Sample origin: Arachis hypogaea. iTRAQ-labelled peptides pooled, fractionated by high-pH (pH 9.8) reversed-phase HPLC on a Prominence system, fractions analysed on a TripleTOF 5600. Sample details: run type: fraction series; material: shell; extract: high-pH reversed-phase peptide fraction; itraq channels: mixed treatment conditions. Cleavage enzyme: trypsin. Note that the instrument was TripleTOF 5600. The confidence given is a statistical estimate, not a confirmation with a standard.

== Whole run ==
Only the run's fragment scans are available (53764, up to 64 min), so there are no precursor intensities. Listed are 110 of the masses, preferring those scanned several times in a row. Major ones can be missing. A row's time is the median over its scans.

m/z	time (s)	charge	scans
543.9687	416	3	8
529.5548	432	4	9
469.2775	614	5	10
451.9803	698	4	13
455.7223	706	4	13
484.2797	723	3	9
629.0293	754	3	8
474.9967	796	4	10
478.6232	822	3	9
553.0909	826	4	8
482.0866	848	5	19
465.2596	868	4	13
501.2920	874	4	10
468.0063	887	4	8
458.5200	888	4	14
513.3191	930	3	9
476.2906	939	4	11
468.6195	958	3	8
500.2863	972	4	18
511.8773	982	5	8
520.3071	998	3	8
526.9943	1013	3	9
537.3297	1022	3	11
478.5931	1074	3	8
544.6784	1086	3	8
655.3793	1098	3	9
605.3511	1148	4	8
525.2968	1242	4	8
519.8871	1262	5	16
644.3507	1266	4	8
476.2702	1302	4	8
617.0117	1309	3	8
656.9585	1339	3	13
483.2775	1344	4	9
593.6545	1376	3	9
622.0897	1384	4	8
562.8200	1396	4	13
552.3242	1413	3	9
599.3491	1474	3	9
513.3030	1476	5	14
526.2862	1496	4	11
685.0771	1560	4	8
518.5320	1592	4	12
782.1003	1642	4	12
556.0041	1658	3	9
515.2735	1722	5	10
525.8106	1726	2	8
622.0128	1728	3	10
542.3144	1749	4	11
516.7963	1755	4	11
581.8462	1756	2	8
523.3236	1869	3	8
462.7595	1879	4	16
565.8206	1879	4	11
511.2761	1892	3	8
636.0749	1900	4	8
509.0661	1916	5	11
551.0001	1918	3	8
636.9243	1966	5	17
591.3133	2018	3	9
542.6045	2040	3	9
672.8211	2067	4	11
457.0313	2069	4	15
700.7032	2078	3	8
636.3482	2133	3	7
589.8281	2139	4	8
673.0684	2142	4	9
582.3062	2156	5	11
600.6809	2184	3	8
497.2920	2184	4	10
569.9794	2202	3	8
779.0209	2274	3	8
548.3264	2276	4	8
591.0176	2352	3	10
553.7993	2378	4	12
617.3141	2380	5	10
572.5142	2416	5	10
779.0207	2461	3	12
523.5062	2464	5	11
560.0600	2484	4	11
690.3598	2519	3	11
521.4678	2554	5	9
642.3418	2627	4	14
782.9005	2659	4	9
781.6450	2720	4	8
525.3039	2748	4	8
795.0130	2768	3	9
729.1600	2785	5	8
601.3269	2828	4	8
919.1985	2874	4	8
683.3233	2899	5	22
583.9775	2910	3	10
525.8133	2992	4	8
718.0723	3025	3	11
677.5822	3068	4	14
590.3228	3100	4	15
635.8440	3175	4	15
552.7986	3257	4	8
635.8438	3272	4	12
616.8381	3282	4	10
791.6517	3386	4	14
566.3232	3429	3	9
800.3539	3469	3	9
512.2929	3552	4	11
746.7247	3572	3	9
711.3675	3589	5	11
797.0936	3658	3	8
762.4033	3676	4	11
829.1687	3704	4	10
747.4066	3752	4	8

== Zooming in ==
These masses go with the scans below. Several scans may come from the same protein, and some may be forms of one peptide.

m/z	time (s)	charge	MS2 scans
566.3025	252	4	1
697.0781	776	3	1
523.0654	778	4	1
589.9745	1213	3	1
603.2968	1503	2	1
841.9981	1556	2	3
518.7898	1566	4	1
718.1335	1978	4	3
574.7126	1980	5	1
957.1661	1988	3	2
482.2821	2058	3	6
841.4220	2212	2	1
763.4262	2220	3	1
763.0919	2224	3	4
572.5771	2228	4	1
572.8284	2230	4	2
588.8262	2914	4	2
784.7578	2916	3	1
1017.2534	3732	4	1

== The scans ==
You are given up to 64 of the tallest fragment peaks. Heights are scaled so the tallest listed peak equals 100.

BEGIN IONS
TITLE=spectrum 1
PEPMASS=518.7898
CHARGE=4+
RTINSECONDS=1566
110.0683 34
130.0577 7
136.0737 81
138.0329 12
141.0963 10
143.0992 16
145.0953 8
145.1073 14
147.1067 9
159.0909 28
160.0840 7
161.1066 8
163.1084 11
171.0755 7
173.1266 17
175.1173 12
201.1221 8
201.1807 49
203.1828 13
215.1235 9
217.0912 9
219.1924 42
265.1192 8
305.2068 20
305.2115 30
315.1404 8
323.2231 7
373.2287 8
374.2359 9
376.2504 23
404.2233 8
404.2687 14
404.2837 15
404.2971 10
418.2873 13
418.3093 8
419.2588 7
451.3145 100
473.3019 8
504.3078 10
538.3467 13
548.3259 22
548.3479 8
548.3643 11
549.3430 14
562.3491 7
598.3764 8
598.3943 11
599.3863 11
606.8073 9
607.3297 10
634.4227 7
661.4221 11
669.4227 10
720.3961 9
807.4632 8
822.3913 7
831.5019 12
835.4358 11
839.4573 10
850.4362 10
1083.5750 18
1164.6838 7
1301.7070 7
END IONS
Candidates, best first:
1. [iTRAQ8plex]-LLNADHDEVYFK[iTRAQ8plex] (very likely)
Source protein: AMP-dependent synthetase/ligase domain-containing protein (Ahy_B03g061726, A0A444ZRM5)
Annotated peaks: 451.3145 -> y1; 598.3943 -> y2; 831.5019 -> b5; 1083.5750 -> b7; 606.8073 -> b8^2; 136.0737 -> imm Y; 305.2115 -> tag ion

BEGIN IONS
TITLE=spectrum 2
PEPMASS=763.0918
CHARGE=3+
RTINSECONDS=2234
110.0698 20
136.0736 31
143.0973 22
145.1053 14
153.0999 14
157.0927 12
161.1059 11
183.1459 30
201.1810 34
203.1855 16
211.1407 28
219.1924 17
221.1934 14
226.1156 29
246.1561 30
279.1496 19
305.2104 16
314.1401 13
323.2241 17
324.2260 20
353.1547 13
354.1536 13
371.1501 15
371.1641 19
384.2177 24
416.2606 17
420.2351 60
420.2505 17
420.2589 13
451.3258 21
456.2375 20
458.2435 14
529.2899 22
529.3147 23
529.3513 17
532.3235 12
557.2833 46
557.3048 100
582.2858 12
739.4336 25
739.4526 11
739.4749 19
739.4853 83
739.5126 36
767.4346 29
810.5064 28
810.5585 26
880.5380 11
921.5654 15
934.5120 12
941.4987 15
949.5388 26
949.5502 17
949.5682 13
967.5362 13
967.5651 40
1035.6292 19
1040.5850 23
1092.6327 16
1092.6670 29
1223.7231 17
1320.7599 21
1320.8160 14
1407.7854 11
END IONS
Candidates, best first:
1. [iTRAQ8plex]-DHPIISPMGPQAPLLAGLR (near certain)
Source protein: Alpha/beta hydrolase fold-3 domain-containing protein (Ahy_A06g030031, A0A445CUY6)
Annotated peaks: 416.2606 -> y4; 529.3513 -> y5; 739.4853 -> y7; 810.5064 -> y8; 1035.6292 -> y10; 1092.6670 -> y11; 1320.7599 -> y13; 1407.7854 -> y14; 420.2351 -> b1; 557.3048 -> b2; 279.1496 -> b2^2; 767.4346 -> b4; 384.2177 -> b4^2; 967.5651 -> b6; 921.5654 -> y9-17; 949.5388 -> b6-18; 324.2260 -> internal PII; 110.0698 -> imm H; 305.2104 -> tag ion

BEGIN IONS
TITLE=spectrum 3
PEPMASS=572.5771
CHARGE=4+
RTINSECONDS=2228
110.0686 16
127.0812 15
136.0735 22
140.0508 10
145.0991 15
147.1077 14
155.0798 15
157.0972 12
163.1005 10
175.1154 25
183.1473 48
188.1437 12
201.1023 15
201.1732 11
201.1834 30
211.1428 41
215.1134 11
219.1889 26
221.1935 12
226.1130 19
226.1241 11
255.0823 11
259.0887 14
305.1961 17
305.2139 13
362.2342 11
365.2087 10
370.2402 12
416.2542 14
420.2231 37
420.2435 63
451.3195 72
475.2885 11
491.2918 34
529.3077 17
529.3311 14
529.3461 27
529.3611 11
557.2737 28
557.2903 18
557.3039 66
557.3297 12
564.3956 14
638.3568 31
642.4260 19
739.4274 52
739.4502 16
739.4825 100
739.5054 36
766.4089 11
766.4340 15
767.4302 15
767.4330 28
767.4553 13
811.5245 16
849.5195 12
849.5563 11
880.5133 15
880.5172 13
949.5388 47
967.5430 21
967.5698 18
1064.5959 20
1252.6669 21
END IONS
The same neutral mass as scan 2, in a different charge state and at about the same time. The peaks in common include scan 2's b1, b2, b4, b6, y4, y5 and y7.
Candidates, best first:
1. [iTRAQ8plex]-DHPIISPMGPQAPLLAGLR (near certain)
Source protein: Alpha/beta hydrolase fold-3 domain-containing protein (Ahy_A06g030031, A0A445CUY6)
Annotated peaks: 416.2542 -> y4; 529.3461 -> y5; 642.4260 -> y6; 739.4825 -> y7; 370.2402 -> y7^2; 420.2435 -> b1; 557.3039 -> b2; 767.4330 -> b4; 880.5172 -> b5; 967.5430 -> b6; 1064.5959 -> b7; 1252.6669 -> b9; 949.5388 -> b6-18; 766.4089 -> b12-17^2; 529.3077 -> a2; 110.0686 -> imm H; 305.2139 -> tag ion

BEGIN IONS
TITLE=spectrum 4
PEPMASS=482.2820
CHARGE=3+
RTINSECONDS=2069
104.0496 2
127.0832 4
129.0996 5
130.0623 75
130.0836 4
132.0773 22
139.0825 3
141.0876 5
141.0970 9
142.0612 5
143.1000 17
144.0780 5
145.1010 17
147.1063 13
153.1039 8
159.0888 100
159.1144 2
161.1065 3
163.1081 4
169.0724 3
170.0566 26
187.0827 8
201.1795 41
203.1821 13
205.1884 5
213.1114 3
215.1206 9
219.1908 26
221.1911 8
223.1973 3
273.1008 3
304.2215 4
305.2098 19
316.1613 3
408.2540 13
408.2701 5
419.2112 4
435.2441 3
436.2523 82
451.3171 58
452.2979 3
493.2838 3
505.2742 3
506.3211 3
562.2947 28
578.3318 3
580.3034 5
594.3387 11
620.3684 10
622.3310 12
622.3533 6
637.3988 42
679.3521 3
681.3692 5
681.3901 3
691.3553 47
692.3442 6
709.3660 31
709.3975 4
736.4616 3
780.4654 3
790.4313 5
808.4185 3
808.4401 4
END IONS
Candidates, best first:
1. [iTRAQ8plex]-MWSGDIK[iTRAQ8plex] (long shot)
Source protein: Zinc finger PMZ-type domain-containing protein (Ahy_A10g050327, A0A445B938), if the peptide is right
Annotated peaks: 451.3171 -> y1; 436.2523 -> b1; 622.3310 -> b2; 709.3660 -> b3; 691.3553 -> b3-18; 408.2540 -> a1; 594.3387 -> a2; 681.3692 -> a3; 159.0888 -> imm W; 305.2098 -> tag ion

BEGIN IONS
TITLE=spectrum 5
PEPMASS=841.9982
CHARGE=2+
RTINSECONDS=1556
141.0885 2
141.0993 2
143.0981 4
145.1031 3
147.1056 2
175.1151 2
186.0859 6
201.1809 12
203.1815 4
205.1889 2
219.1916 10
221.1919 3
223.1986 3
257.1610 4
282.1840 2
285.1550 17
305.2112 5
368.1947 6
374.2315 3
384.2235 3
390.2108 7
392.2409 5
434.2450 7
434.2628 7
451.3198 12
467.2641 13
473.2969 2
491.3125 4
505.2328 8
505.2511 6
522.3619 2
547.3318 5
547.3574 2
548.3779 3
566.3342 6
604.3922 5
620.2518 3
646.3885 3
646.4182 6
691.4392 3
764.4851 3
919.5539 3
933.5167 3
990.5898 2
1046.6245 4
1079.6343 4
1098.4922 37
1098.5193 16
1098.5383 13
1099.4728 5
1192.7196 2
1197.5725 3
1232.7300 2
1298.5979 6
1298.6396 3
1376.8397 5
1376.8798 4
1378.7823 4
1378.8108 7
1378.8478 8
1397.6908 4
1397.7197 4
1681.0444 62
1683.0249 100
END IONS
Candidates, best first:
1. [iTRAQ8plex]-SVLSVEALEK[iTRAQ8plex] (very likely)
Source protein: Protein TIC 40, chloroplastic (Ahy_A01g004188, A0A445EVK2)
Annotated peaks: 451.3198 -> y1; 764.4851 -> y4; 1079.6343 -> y7; 1192.7196 -> y8; 646.3885 -> y9^2; 392.2409 -> b1; 491.3125 -> b2; 604.3922 -> b3; 691.4392 -> b4; 919.5539 -> b6; 990.5898 -> b7; 473.2969 -> b2-18; 1683.0249 -> parent; 305.2112 -> tag ion

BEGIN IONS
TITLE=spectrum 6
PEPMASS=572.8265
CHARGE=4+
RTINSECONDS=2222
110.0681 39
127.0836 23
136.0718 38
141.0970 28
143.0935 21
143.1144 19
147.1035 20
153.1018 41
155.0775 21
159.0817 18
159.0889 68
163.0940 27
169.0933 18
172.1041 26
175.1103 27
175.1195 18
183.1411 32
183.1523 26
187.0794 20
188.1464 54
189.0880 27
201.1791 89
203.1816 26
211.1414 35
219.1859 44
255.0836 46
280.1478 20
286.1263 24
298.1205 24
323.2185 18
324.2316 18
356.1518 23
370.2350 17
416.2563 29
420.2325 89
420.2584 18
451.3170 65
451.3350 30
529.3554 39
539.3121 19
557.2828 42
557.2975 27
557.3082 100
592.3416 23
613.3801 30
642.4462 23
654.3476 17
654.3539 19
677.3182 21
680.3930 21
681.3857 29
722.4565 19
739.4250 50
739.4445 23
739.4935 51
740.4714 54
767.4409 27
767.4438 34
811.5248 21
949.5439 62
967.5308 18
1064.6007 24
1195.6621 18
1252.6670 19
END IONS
Candidates, best first:
1. [iTRAQ8plex]-DHPIISPMGPQAPLLAGLR picked at isotope +1 (very likely)
Source protein: Alpha/beta hydrolase fold-3 domain-containing protein (Ahy_A06g030031, A0A445CUY6)
Annotated peaks: 175.1195 -> y1; 416.2563 -> y4; 529.3554 -> y5; 739.4935 -> y7; 420.2325 -> b1; 557.2975 -> b2; 654.3539 -> b3; 767.4409 -> b4; 1064.6007 -> b7; 1195.6621 -> b8; 1252.6670 -> b9; 722.4565 -> y7-17; 949.5439 -> b6-18; 739.4445 -> a4; 324.2316 -> internal PII

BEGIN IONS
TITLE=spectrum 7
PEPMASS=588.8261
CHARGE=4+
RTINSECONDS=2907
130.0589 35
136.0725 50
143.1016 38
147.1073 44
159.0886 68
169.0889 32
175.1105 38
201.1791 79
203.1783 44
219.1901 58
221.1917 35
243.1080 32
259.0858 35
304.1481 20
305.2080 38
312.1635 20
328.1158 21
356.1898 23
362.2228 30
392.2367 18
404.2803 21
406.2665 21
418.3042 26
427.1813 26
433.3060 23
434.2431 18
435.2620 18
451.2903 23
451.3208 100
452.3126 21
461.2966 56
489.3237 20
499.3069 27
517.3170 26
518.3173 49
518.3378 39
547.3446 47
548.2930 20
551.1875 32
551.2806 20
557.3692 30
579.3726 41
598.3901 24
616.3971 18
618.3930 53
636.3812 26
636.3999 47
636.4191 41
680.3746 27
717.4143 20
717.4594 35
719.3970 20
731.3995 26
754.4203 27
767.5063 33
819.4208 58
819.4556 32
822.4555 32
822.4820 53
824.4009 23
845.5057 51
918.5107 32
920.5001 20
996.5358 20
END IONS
Candidates, best first:
1. [iTRAQ8plex]-GVGWDVSAIGNAVWGGAK[iTRAQ8plex] (very likely)
Source protein: Sulfite oxidase (Ahy_B06g085499, A0A444YUR8)
Annotated peaks: 451.3208 -> y1; 579.3726 -> y3; 636.3999 -> y4; 822.4820 -> y5; 461.2966 -> b2; 518.3173 -> b3; 819.4208 -> b5; 918.5107 -> b6; 433.3060 -> a2; 243.1080 -> internal GNA; 356.1898 -> internal AIGN

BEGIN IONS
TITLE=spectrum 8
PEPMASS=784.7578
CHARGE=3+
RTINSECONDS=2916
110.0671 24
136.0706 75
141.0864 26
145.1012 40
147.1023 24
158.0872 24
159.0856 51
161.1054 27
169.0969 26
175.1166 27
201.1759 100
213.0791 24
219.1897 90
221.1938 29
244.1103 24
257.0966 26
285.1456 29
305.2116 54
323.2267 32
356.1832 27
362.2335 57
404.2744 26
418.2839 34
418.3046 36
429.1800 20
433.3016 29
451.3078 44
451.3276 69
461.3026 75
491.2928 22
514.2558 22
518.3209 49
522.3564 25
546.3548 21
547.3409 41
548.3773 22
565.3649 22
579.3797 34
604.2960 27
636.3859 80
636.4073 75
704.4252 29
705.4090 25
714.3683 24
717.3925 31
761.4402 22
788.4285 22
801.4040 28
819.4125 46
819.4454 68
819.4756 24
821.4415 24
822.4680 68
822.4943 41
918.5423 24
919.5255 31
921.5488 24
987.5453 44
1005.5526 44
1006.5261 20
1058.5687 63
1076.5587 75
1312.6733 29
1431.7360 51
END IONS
The same neutral mass as scan 7, in a different charge state and at about the same time. Shared peaks include scan 7's b2, b3, y3, y4 and y5.
Candidates, best first:
1. [iTRAQ8plex]-GVGWDVSAIGNAVWGGAK[iTRAQ8plex] (near certain)
Source protein: Sulfite oxidase (Ahy_B06g085499, A0A444YUR8)
Annotated peaks: 522.3564 -> y2; 579.3797 -> y3; 636.4073 -> y4; 822.4680 -> y5; 921.5488 -> y6; 362.2335 -> b1; 461.3026 -> b2; 518.3209 -> b3; 819.4454 -> b5; 1076.5587 -> b8; 1431.7360 -> b12; 801.4040 -> b5-18; 1058.5687 -> b8-18; 433.3016 -> a2; 305.2116 -> tag ion

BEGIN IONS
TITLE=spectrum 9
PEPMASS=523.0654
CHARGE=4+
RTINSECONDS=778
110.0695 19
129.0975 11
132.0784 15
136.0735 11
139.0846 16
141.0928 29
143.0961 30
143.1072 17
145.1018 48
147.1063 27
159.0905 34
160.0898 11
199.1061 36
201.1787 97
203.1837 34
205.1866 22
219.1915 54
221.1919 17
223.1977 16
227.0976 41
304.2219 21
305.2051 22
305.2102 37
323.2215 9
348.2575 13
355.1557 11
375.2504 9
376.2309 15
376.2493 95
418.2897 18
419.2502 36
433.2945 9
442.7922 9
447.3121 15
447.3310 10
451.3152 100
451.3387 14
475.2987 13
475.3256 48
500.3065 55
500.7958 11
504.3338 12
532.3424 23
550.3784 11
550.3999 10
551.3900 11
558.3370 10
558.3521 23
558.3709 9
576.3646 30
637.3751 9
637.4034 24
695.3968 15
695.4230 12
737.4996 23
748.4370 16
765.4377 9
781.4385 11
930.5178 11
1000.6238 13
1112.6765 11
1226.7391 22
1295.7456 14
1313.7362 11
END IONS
Candidates, best first:
1. [iTRAQ8plex]-K[iTRAQ8plex]FDINSPEVK[iTRAQ8plex] (near certain)
Source protein: Protein TIC 40, chloroplastic (Ahy_A01g004188, A0A445EVK2)
Annotated peaks: 451.3152 -> y1; 550.3784 -> y2; 737.4996 -> b1; 442.7922 -> b2^2; 500.3065 -> b3^2; 1112.6765 -> b4; 1226.7391 -> b5; 1313.7362 -> b6; 1295.7456 -> b6-18; 305.2102 -> tag ion

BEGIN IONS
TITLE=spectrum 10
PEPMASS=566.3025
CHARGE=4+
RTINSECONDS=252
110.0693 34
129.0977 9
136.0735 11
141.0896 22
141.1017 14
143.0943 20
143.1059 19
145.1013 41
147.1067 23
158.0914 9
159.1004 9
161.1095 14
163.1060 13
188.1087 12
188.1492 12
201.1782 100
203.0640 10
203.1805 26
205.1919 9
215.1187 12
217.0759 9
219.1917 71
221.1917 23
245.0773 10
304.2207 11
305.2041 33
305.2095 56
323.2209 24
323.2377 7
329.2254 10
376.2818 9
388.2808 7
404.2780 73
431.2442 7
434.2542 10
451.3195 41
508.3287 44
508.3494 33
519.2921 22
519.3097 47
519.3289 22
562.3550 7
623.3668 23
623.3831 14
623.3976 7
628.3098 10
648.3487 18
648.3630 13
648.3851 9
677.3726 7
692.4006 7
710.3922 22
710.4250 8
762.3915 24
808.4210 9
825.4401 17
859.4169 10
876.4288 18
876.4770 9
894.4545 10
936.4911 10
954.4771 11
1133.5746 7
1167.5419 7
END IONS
Candidates, best first:
1. [iTRAQ8plex]-VDENNK[iTRAQ8plex]EN[Deamidated]SN[Deamidated]GK[iTRAQ8plex] (very likely)
2. [iTRAQ8plex]-VDENNK[iTRAQ8plex]ENSN[Deamidated]GK[iTRAQ8plex] picked at isotope +1 (long shot)
Either deamidation, or the instrument picked a heavier isotope.
Source protein: a variant or close relative of 1,4-alpha-glucan-branching enzyme 1, chloroplastic/amyloplastic (Ahy_A08g037742, A0A445BRM6)
Annotated peaks (top candidate): 451.3195 -> y1; 508.3494 -> y2; 623.3668 -> y3; 710.3922 -> y4; 825.4401 -> y5; 954.4771 -> y6; 404.2780 -> b1; 519.3097 -> b2; 648.3487 -> b3; 762.3915 -> b4; 876.4288 -> b5; 692.4006 -> y4-18; 859.4169 -> b5-17; 376.2818 -> a1; 677.3726 -> internal K[iTRAQ8plex]EN[Deamidated]

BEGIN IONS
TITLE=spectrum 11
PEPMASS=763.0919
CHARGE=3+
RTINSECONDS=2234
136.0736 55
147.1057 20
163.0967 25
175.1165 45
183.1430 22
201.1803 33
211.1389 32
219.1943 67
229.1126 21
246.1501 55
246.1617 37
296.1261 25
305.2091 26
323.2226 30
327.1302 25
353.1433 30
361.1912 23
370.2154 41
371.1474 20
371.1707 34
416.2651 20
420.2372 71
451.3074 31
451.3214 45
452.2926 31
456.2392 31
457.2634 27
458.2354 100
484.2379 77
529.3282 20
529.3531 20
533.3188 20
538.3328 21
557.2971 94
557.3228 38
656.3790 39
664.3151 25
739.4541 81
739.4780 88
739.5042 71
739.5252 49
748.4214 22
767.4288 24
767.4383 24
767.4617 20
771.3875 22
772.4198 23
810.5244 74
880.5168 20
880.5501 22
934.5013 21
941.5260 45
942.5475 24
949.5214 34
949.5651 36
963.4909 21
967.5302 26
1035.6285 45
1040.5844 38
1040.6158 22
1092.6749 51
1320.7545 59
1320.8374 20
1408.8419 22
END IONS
The same precursor as scan 2 and at about the same time. Shared peaks include scan 2's b2, b4, y4, y5, y7, y8, y10 and y13.
Candidates, best first:
1. [iTRAQ8plex]-DHPIISPMGPQAPLLAGLR (near certain)
Source protein: Alpha/beta hydrolase fold-3 domain-containing protein (Ahy_A06g030031, A0A445CUY6)
Annotated peaks: 175.1165 -> y1; 416.2651 -> y4; 529.3531 -> y5; 739.4780 -> y7; 810.5244 -> y8; 1035.6285 -> y10; 1320.7545 -> y13; 420.2372 -> b1; 557.2971 -> b2; 767.4383 -> b4; 880.5168 -> b5; 305.2091 -> tag ion

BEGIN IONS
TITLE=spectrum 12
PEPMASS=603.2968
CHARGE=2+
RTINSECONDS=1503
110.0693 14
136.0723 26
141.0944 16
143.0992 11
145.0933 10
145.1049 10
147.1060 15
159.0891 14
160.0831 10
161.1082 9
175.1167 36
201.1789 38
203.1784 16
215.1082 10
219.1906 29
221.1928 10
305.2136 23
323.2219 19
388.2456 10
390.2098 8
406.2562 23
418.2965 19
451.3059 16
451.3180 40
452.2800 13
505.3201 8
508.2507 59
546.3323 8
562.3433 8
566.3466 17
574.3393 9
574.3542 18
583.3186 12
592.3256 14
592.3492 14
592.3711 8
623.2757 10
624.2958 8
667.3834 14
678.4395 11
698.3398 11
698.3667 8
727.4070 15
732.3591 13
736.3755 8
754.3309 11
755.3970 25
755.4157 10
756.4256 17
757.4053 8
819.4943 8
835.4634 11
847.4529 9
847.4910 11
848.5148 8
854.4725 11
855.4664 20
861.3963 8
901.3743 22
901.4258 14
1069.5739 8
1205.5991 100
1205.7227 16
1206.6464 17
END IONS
Candidates, best first:
1. [iTRAQ8plex]-FMN[Deamidated]AFDR (toss-up)
Source protein: 1,4-alpha-glucan-branching enzyme 1, chloroplastic/amyloplastic (Ahy_A08g037742, A0A445BRM6), if the peptide is right
Annotated peaks: 175.1167 -> y1; 508.2507 -> y4; 623.2757 -> y5; 452.2800 -> b1; 583.3186 -> b2; 698.3398 -> b3; 305.2136 -> tag ion

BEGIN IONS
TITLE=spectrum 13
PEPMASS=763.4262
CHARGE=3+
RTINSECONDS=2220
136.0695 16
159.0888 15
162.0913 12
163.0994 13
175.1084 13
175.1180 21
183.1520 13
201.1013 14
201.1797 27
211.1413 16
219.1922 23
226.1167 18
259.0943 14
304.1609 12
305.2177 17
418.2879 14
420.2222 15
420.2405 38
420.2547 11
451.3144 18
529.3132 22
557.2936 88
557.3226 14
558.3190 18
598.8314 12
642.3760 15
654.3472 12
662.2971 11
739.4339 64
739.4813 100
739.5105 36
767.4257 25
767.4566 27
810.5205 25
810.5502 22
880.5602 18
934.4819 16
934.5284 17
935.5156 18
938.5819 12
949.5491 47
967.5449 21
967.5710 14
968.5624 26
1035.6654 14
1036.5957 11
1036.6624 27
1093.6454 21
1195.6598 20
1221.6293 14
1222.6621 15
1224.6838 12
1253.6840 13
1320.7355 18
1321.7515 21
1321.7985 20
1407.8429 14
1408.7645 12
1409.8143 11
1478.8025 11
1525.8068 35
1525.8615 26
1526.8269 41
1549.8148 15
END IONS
Compared with scan 3, the neutral mass is about 0.98 Da heavier. The peaks in common include scan 3's b1, b2, b4, b6 and y7.
Candidates, best first:
1. [iTRAQ8plex]-DHPIISPMGPQ[Deamidated]APLLAGLR (toss-up)
2. [iTRAQ8plex]-DHPIISPMGPQAPLLAGLR picked at isotope +1 (long shot)
Either deamidation, or the instrument picked a heavier isotope.
Source protein: Alpha/beta hydrolase fold-3 domain-containing protein (Ahy_A06g030031, A0A445CUY6), if the peptide is right
Annotated peaks (top candidate): 175.1180 -> y1; 739.4813 -> y7; 810.5205 -> y8; 1036.5957 -> y10; 1093.6454 -> y11; 1224.6838 -> y12; 1321.7515 -> y13; 1408.7645 -> y14; 420.2405 -> b1; 557.2936 -> b2; 654.3472 -> b3; 767.4257 -> b4; 967.5449 -> b6; 1195.6598 -> b8; 1549.8148 -> b12; 949.5491 -> b6-18; 529.3132 -> a2

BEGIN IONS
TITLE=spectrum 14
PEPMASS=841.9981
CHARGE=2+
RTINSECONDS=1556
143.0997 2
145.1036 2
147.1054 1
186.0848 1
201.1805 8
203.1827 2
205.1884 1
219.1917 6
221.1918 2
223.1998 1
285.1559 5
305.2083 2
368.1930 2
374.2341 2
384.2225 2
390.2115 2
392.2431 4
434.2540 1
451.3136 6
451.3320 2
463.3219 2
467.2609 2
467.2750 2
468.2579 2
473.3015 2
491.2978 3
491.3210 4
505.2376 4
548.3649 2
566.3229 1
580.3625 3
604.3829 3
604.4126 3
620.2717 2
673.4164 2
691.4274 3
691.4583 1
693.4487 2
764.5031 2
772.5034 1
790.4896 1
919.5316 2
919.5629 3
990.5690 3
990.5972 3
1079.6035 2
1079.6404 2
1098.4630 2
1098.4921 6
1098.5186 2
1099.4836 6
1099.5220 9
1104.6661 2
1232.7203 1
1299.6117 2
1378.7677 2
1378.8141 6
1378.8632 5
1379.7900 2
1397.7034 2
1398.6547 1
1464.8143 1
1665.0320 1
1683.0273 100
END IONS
The same precursor as scan 5 and at about the same time. Shared peaks include that scan's b1, b2, b4, b7, y1 and y7.
Candidates, best first:
1. [iTRAQ8plex]-SVLSVEALEK[iTRAQ8plex] (very likely)
Source protein: Protein TIC 40, chloroplastic (Ahy_A01g004188, A0A445EVK2)
Annotated peaks: 451.3136 -> y1; 580.3625 -> y2; 693.4487 -> y3; 1079.6404 -> y7; 392.2431 -> b1; 491.3210 -> b2; 691.4274 -> b4; 790.4896 -> b5; 919.5316 -> b6; 990.5690 -> b7; 1232.7203 -> b9; 473.3015 -> b2-18; 673.4164 -> b4-18; 463.3219 -> a2

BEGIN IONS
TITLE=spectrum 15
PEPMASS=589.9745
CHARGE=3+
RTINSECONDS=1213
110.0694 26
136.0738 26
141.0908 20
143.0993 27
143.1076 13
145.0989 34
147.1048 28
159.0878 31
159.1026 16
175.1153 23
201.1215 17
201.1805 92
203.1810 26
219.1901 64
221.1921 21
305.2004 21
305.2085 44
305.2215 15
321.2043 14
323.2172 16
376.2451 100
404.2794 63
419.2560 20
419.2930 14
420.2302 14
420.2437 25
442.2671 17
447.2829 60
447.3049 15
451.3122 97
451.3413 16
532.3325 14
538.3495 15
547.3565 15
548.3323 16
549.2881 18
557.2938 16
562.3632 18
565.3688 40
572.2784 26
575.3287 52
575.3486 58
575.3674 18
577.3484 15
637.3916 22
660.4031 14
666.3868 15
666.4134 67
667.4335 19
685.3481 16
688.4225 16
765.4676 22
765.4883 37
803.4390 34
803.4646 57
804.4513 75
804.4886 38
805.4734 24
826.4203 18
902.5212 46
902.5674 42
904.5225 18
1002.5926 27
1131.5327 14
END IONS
Candidates, best first:
1. [iTRAQ8plex]-HDQMEWWK[iTRAQ8plex] (very likely)
Source protein: CS domain-containing protein (Ahy_A08g038016, A0A445BSD7)
Annotated peaks: 451.3122 -> y1; 637.3916 -> y2; 442.2671 -> b1; 557.2938 -> b2; 685.3481 -> b3; 110.0694 -> imm H; 159.0878 -> imm W; 305.2085 -> tag ion

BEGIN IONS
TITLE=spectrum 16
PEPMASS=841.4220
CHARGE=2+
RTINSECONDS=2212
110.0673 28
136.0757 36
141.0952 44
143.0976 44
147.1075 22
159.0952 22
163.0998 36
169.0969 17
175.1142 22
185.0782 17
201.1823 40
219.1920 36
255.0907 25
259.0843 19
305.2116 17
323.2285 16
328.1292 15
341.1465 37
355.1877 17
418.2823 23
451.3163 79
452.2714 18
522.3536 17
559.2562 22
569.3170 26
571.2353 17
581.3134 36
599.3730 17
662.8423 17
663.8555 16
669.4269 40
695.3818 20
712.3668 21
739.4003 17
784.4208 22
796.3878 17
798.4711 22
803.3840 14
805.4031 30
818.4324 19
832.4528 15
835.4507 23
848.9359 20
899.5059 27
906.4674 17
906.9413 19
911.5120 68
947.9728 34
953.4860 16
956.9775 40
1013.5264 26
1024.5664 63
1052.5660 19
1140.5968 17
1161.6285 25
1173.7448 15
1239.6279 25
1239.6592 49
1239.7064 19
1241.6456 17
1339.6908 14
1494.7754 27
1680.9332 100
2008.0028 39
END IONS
Candidates, best first: no peptide assigned

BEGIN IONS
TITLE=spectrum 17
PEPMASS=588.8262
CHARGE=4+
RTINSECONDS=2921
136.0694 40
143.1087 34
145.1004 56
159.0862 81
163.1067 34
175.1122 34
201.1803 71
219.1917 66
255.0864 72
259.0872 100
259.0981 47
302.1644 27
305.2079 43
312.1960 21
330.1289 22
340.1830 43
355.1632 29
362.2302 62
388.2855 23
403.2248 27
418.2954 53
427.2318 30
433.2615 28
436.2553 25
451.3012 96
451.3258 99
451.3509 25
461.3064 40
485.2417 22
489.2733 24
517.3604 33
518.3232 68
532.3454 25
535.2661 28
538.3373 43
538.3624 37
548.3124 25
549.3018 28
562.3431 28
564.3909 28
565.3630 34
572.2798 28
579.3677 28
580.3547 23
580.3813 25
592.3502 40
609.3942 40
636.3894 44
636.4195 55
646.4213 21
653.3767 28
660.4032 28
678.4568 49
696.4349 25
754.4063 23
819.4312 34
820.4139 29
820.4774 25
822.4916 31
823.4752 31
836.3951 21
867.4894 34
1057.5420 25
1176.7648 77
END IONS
The same precursor as scan 7 and at about the same time. Shared peaks include scan 7's b2, b3, b5, y1, y3, y4 and y5.
Candidates, best first:
1. [iTRAQ8plex]-GVGWDVSAIGNAVWGGAK[iTRAQ8plex] (very likely)
Source protein: Sulfite oxidase (Ahy_B06g085499, A0A444YUR8)
Annotated peaks: 451.3258 -> y1; 579.3677 -> y3; 636.3894 -> y4; 822.4916 -> y5; 362.2302 -> b1; 461.3064 -> b2; 518.3232 -> b3; 819.4312 -> b5; 562.3431 -> y3-17; 403.2248 -> y5-17^2

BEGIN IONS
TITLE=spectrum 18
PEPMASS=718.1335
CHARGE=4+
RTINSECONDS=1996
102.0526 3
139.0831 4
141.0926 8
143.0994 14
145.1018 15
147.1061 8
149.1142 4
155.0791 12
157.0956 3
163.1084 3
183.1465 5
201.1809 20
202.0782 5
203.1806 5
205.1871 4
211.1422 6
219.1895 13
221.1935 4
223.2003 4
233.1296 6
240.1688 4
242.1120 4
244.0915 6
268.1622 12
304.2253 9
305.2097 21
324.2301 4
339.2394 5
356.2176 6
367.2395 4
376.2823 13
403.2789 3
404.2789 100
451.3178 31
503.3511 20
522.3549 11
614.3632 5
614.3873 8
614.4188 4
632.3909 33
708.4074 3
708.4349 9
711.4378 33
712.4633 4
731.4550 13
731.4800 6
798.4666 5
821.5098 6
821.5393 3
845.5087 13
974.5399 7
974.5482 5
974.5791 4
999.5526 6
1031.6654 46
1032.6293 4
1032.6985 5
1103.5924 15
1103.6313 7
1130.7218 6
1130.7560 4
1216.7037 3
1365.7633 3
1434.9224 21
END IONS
Candidates, best first:
1. [iTRAQ8plex]-VVEVNEELNSSPGLVNSSPYK[iTRAQ8plex] (near certain)
Source protein: Glycine cleavage system H protein (Ahy_A04g020187, A0A445DHE6)
Annotated peaks: 451.3178 -> y1; 614.3873 -> y2; 711.4378 -> y3; 356.2176 -> y3^2; 798.4666 -> y4; 999.5526 -> y6; 1365.7633 -> y10; 404.2789 -> b1; 503.3511 -> b2; 632.3909 -> b3; 731.4550 -> b4; 845.5087 -> b5; 974.5482 -> b6; 1103.5924 -> b7; 376.2823 -> a1; 242.1120 -> internal SPG; 244.0915 -> internal NE

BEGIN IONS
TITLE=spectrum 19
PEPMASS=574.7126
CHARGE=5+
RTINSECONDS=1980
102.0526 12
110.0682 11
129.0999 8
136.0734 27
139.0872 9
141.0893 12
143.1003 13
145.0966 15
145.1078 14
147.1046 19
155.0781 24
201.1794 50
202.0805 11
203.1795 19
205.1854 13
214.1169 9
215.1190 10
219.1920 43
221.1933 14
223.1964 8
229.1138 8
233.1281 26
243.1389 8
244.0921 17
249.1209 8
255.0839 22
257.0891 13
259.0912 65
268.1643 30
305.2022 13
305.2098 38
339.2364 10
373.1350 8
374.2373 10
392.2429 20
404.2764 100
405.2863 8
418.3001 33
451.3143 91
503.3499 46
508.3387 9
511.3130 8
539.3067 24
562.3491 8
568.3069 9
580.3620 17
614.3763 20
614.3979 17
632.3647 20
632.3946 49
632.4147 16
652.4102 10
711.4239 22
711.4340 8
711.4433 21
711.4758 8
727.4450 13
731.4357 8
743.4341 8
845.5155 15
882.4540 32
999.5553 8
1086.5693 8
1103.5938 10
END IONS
The same neutral mass as scan 18, at another charge and at about the same time. Shared peaks include scan 18's b2, b3, b5, b7, y1, y2, y3 and y6.
Candidates, best first:
1. [iTRAQ8plex]-VVEVNEELNSSPGLVNSSPYK[iTRAQ8plex] (very likely)
Source protein: Glycine cleavage system H protein (Ahy_A04g020187, A0A445DHE6)
Annotated peaks: 451.3143 -> y1; 614.3763 -> y2; 711.4340 -> y3; 999.5553 -> y6; 404.2764 -> b1; 503.3499 -> b2; 632.3946 -> b3; 845.5155 -> b5; 1103.5938 -> b7; 1086.5693 -> b7-17; 268.1643 -> internal PGL; 373.1350 -> internal NEE; 568.3069 -> internal PGLVNS; 136.0734 -> imm Y

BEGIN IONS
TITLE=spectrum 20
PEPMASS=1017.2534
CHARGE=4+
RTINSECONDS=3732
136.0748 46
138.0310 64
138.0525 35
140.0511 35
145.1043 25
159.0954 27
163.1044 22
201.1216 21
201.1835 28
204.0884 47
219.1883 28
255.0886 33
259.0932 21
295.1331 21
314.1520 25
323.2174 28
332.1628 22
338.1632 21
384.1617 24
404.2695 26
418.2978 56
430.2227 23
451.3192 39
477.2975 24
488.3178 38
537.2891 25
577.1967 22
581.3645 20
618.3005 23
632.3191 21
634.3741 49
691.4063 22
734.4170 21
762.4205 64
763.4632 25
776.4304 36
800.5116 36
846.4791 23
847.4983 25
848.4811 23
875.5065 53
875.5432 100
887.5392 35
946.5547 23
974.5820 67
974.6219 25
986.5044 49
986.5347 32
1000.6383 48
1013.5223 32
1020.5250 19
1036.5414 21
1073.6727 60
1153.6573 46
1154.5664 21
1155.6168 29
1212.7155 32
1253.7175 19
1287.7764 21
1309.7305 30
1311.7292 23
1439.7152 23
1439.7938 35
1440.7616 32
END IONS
Candidates, best first:
1. [iTRAQ8plex]-IYFEELLPSFVASGDDGNYAQTAASDLSLLQAISR (toss-up)
Source protein: Chorismate mutase (Ahy_A06g030563, A0A445CWM6), if the peptide is right
Annotated peaks: 800.5116 -> y7; 887.5392 -> y8; 1000.6383 -> y9; 418.2978 -> b1; 581.3645 -> b2; 986.5044 -> b5; 1309.7305 -> b8; 136.0748 -> imm Y

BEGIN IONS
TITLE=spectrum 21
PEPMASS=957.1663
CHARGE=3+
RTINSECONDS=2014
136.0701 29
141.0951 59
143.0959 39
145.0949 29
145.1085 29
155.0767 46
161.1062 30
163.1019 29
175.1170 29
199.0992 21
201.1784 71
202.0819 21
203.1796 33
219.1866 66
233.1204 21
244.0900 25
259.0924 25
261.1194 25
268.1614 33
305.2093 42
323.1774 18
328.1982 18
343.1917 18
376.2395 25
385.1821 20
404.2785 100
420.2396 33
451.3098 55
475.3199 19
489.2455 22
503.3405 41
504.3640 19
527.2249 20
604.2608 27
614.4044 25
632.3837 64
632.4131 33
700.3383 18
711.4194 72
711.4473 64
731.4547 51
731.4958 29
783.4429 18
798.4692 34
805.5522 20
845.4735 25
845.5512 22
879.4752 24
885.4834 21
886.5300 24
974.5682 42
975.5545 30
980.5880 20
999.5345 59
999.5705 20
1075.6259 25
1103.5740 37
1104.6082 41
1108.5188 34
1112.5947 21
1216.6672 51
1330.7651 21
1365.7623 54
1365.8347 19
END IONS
Same neutral mass as scan 18, at another charge and at about the same time. The peaks in common include scan 18's b3, b4, b7, y1, y3, y4, y6 and y10.
Candidates, best first:
1. [iTRAQ8plex]-VVEVNEELNSSPGLVNSSPYK[iTRAQ8plex] (near certain)
Source protein: Glycine cleavage system H protein (Ahy_A04g020187, A0A445DHE6)
Annotated peaks: 451.3098 -> y1; 711.4473 -> y3; 798.4692 -> y4; 885.4834 -> y5; 999.5345 -> y6; 1365.7623 -> y10; 404.2785 -> b1; 503.3405 -> b2; 632.3837 -> b3; 731.4547 -> b4; 1103.5740 -> b7; 1216.6672 -> b8; 268.1614 -> internal PGL; 305.2093 -> tag ion

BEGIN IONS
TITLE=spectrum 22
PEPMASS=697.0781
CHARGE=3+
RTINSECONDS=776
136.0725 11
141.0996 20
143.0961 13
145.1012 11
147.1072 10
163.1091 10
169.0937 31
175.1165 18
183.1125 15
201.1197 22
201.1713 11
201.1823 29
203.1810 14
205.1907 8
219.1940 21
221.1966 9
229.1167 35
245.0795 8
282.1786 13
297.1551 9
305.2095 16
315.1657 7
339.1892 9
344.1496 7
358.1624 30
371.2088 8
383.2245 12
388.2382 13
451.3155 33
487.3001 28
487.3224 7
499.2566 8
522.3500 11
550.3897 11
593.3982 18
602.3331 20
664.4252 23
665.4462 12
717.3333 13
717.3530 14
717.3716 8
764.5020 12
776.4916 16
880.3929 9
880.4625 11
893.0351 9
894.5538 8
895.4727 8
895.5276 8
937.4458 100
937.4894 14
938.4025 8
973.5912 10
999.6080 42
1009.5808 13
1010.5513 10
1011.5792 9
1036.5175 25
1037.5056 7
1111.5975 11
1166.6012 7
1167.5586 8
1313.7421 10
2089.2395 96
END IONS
The same neutral mass as scan 9, at another charge and at about the same time. The peaks in common include scan 9's b6, y1 and y2.
Candidates, best first:
1. [iTRAQ8plex]-K[iTRAQ8plex]FDINSPEVK[iTRAQ8plex] (very likely)
Source protein: Protein TIC 40, chloroplastic (Ahy_A01g004188, A0A445EVK2)
Annotated peaks: 451.3155 -> y1; 550.3897 -> y2; 776.4916 -> y4; 999.6080 -> b3; 1313.7421 -> b6; 2089.2395 -> parent

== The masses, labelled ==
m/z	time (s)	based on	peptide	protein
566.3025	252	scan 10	[iTRAQ8plex]-VDENNK[iTRAQ8plex]EN[Deamidated]SN[Deamidated]GK[iTRAQ8plex]	a variant or close relative of 1,4-alpha-glucan-branching enzyme 1, chloroplastic/amyloplastic (A0A445BRM6)
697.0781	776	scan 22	[iTRAQ8plex]-K[iTRAQ8plex]FDINSPEVK[iTRAQ8plex]	Protein TIC 40, chloroplastic (A0A445EVK2)
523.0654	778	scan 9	[iTRAQ8plex]-K[iTRAQ8plex]FDINSPEVK[iTRAQ8plex]	Protein TIC 40, chloroplastic (A0A445EVK2)
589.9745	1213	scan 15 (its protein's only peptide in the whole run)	[iTRAQ8plex]-HDQMEWWK[iTRAQ8plex]	CS domain-containing protein (A0A445BSD7) (rests on one peptide)
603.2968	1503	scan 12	[iTRAQ8plex]-FMN[Deamidated]AFDR (only a guess)	1,4-alpha-glucan-branching enzyme 1, chloroplastic/amyloplastic (A0A445BRM6), if the peptide is right
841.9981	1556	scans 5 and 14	[iTRAQ8plex]-SVLSVEALEK[iTRAQ8plex]	Protein TIC 40, chloroplastic (A0A445EVK2)
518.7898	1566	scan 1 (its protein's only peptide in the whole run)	[iTRAQ8plex]-LLNADHDEVYFK[iTRAQ8plex]	AMP-dependent synthetase/ligase domain-containing protein (A0A444ZRM5) (rests on one peptide)
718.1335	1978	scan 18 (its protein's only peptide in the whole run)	[iTRAQ8plex]-VVEVNEELNSSPGLVNSSPYK[iTRAQ8plex]	Glycine cleavage system H protein (A0A445DHE6) (rests on one peptide)
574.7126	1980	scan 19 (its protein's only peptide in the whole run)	[iTRAQ8plex]-VVEVNEELNSSPGLVNSSPYK[iTRAQ8plex]	Glycine cleavage system H protein (A0A445DHE6) (rests on one peptide)
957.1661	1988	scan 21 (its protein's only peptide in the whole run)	[iTRAQ8plex]-VVEVNEELNSSPGLVNSSPYK[iTRAQ8plex]	Glycine cleavage system H protein (A0A445DHE6) (rests on one peptide)
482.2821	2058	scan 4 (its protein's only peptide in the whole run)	[iTRAQ8plex]-MWSGDIK[iTRAQ8plex] (only a guess)	Zinc finger PMZ-type domain-containing protein (A0A445B938), if the peptide is right (rests on one peptide)
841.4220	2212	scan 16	unknown	-
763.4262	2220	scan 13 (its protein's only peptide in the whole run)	[iTRAQ8plex]-DHPIISPMGPQ[Deamidated]APLLAGLR (uncertain)	Alpha/beta hydrolase fold-3 domain-containing protein (A0A445CUY6), if the peptide is right (rests on one peptide)
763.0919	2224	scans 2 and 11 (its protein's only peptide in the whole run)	[iTRAQ8plex]-DHPIISPMGPQAPLLAGLR	Alpha/beta hydrolase fold-3 domain-containing protein (A0A445CUY6) (rests on one peptide)
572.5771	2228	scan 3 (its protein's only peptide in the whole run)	[iTRAQ8plex]-DHPIISPMGPQAPLLAGLR	Alpha/beta hydrolase fold-3 domain-containing protein (A0A445CUY6) (rests on one peptide)
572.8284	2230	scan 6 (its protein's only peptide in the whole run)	[iTRAQ8plex]-DHPIISPMGPQAPLLAGLR picked at isotope +1	Alpha/beta hydrolase fold-3 domain-containing protein (A0A445CUY6) (rests on one peptide)
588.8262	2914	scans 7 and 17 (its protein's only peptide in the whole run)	[iTRAQ8plex]-GVGWDVSAIGNAVWGGAK[iTRAQ8plex]	Sulfite oxidase (A0A444YUR8) (rests on one peptide)
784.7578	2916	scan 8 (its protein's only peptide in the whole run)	[iTRAQ8plex]-GVGWDVSAIGNAVWGGAK[iTRAQ8plex]	Sulfite oxidase (A0A444YUR8) (rests on one peptide)
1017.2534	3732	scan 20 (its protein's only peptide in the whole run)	[iTRAQ8plex]-IYFEELLPSFVASGDDGNYAQTAASDLSLLQAISR (uncertain)	Chorismate mutase (A0A445CWM6), if the peptide is right (rests on one peptide)

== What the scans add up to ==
- Scans 5, 9, 14 and 22: 2 peptides of Protein TIC 40, chloroplastic (Ahy_A01g004188, A0A445EVK2). These scans cover residues 185-194 and 255-264 of its 340 residues.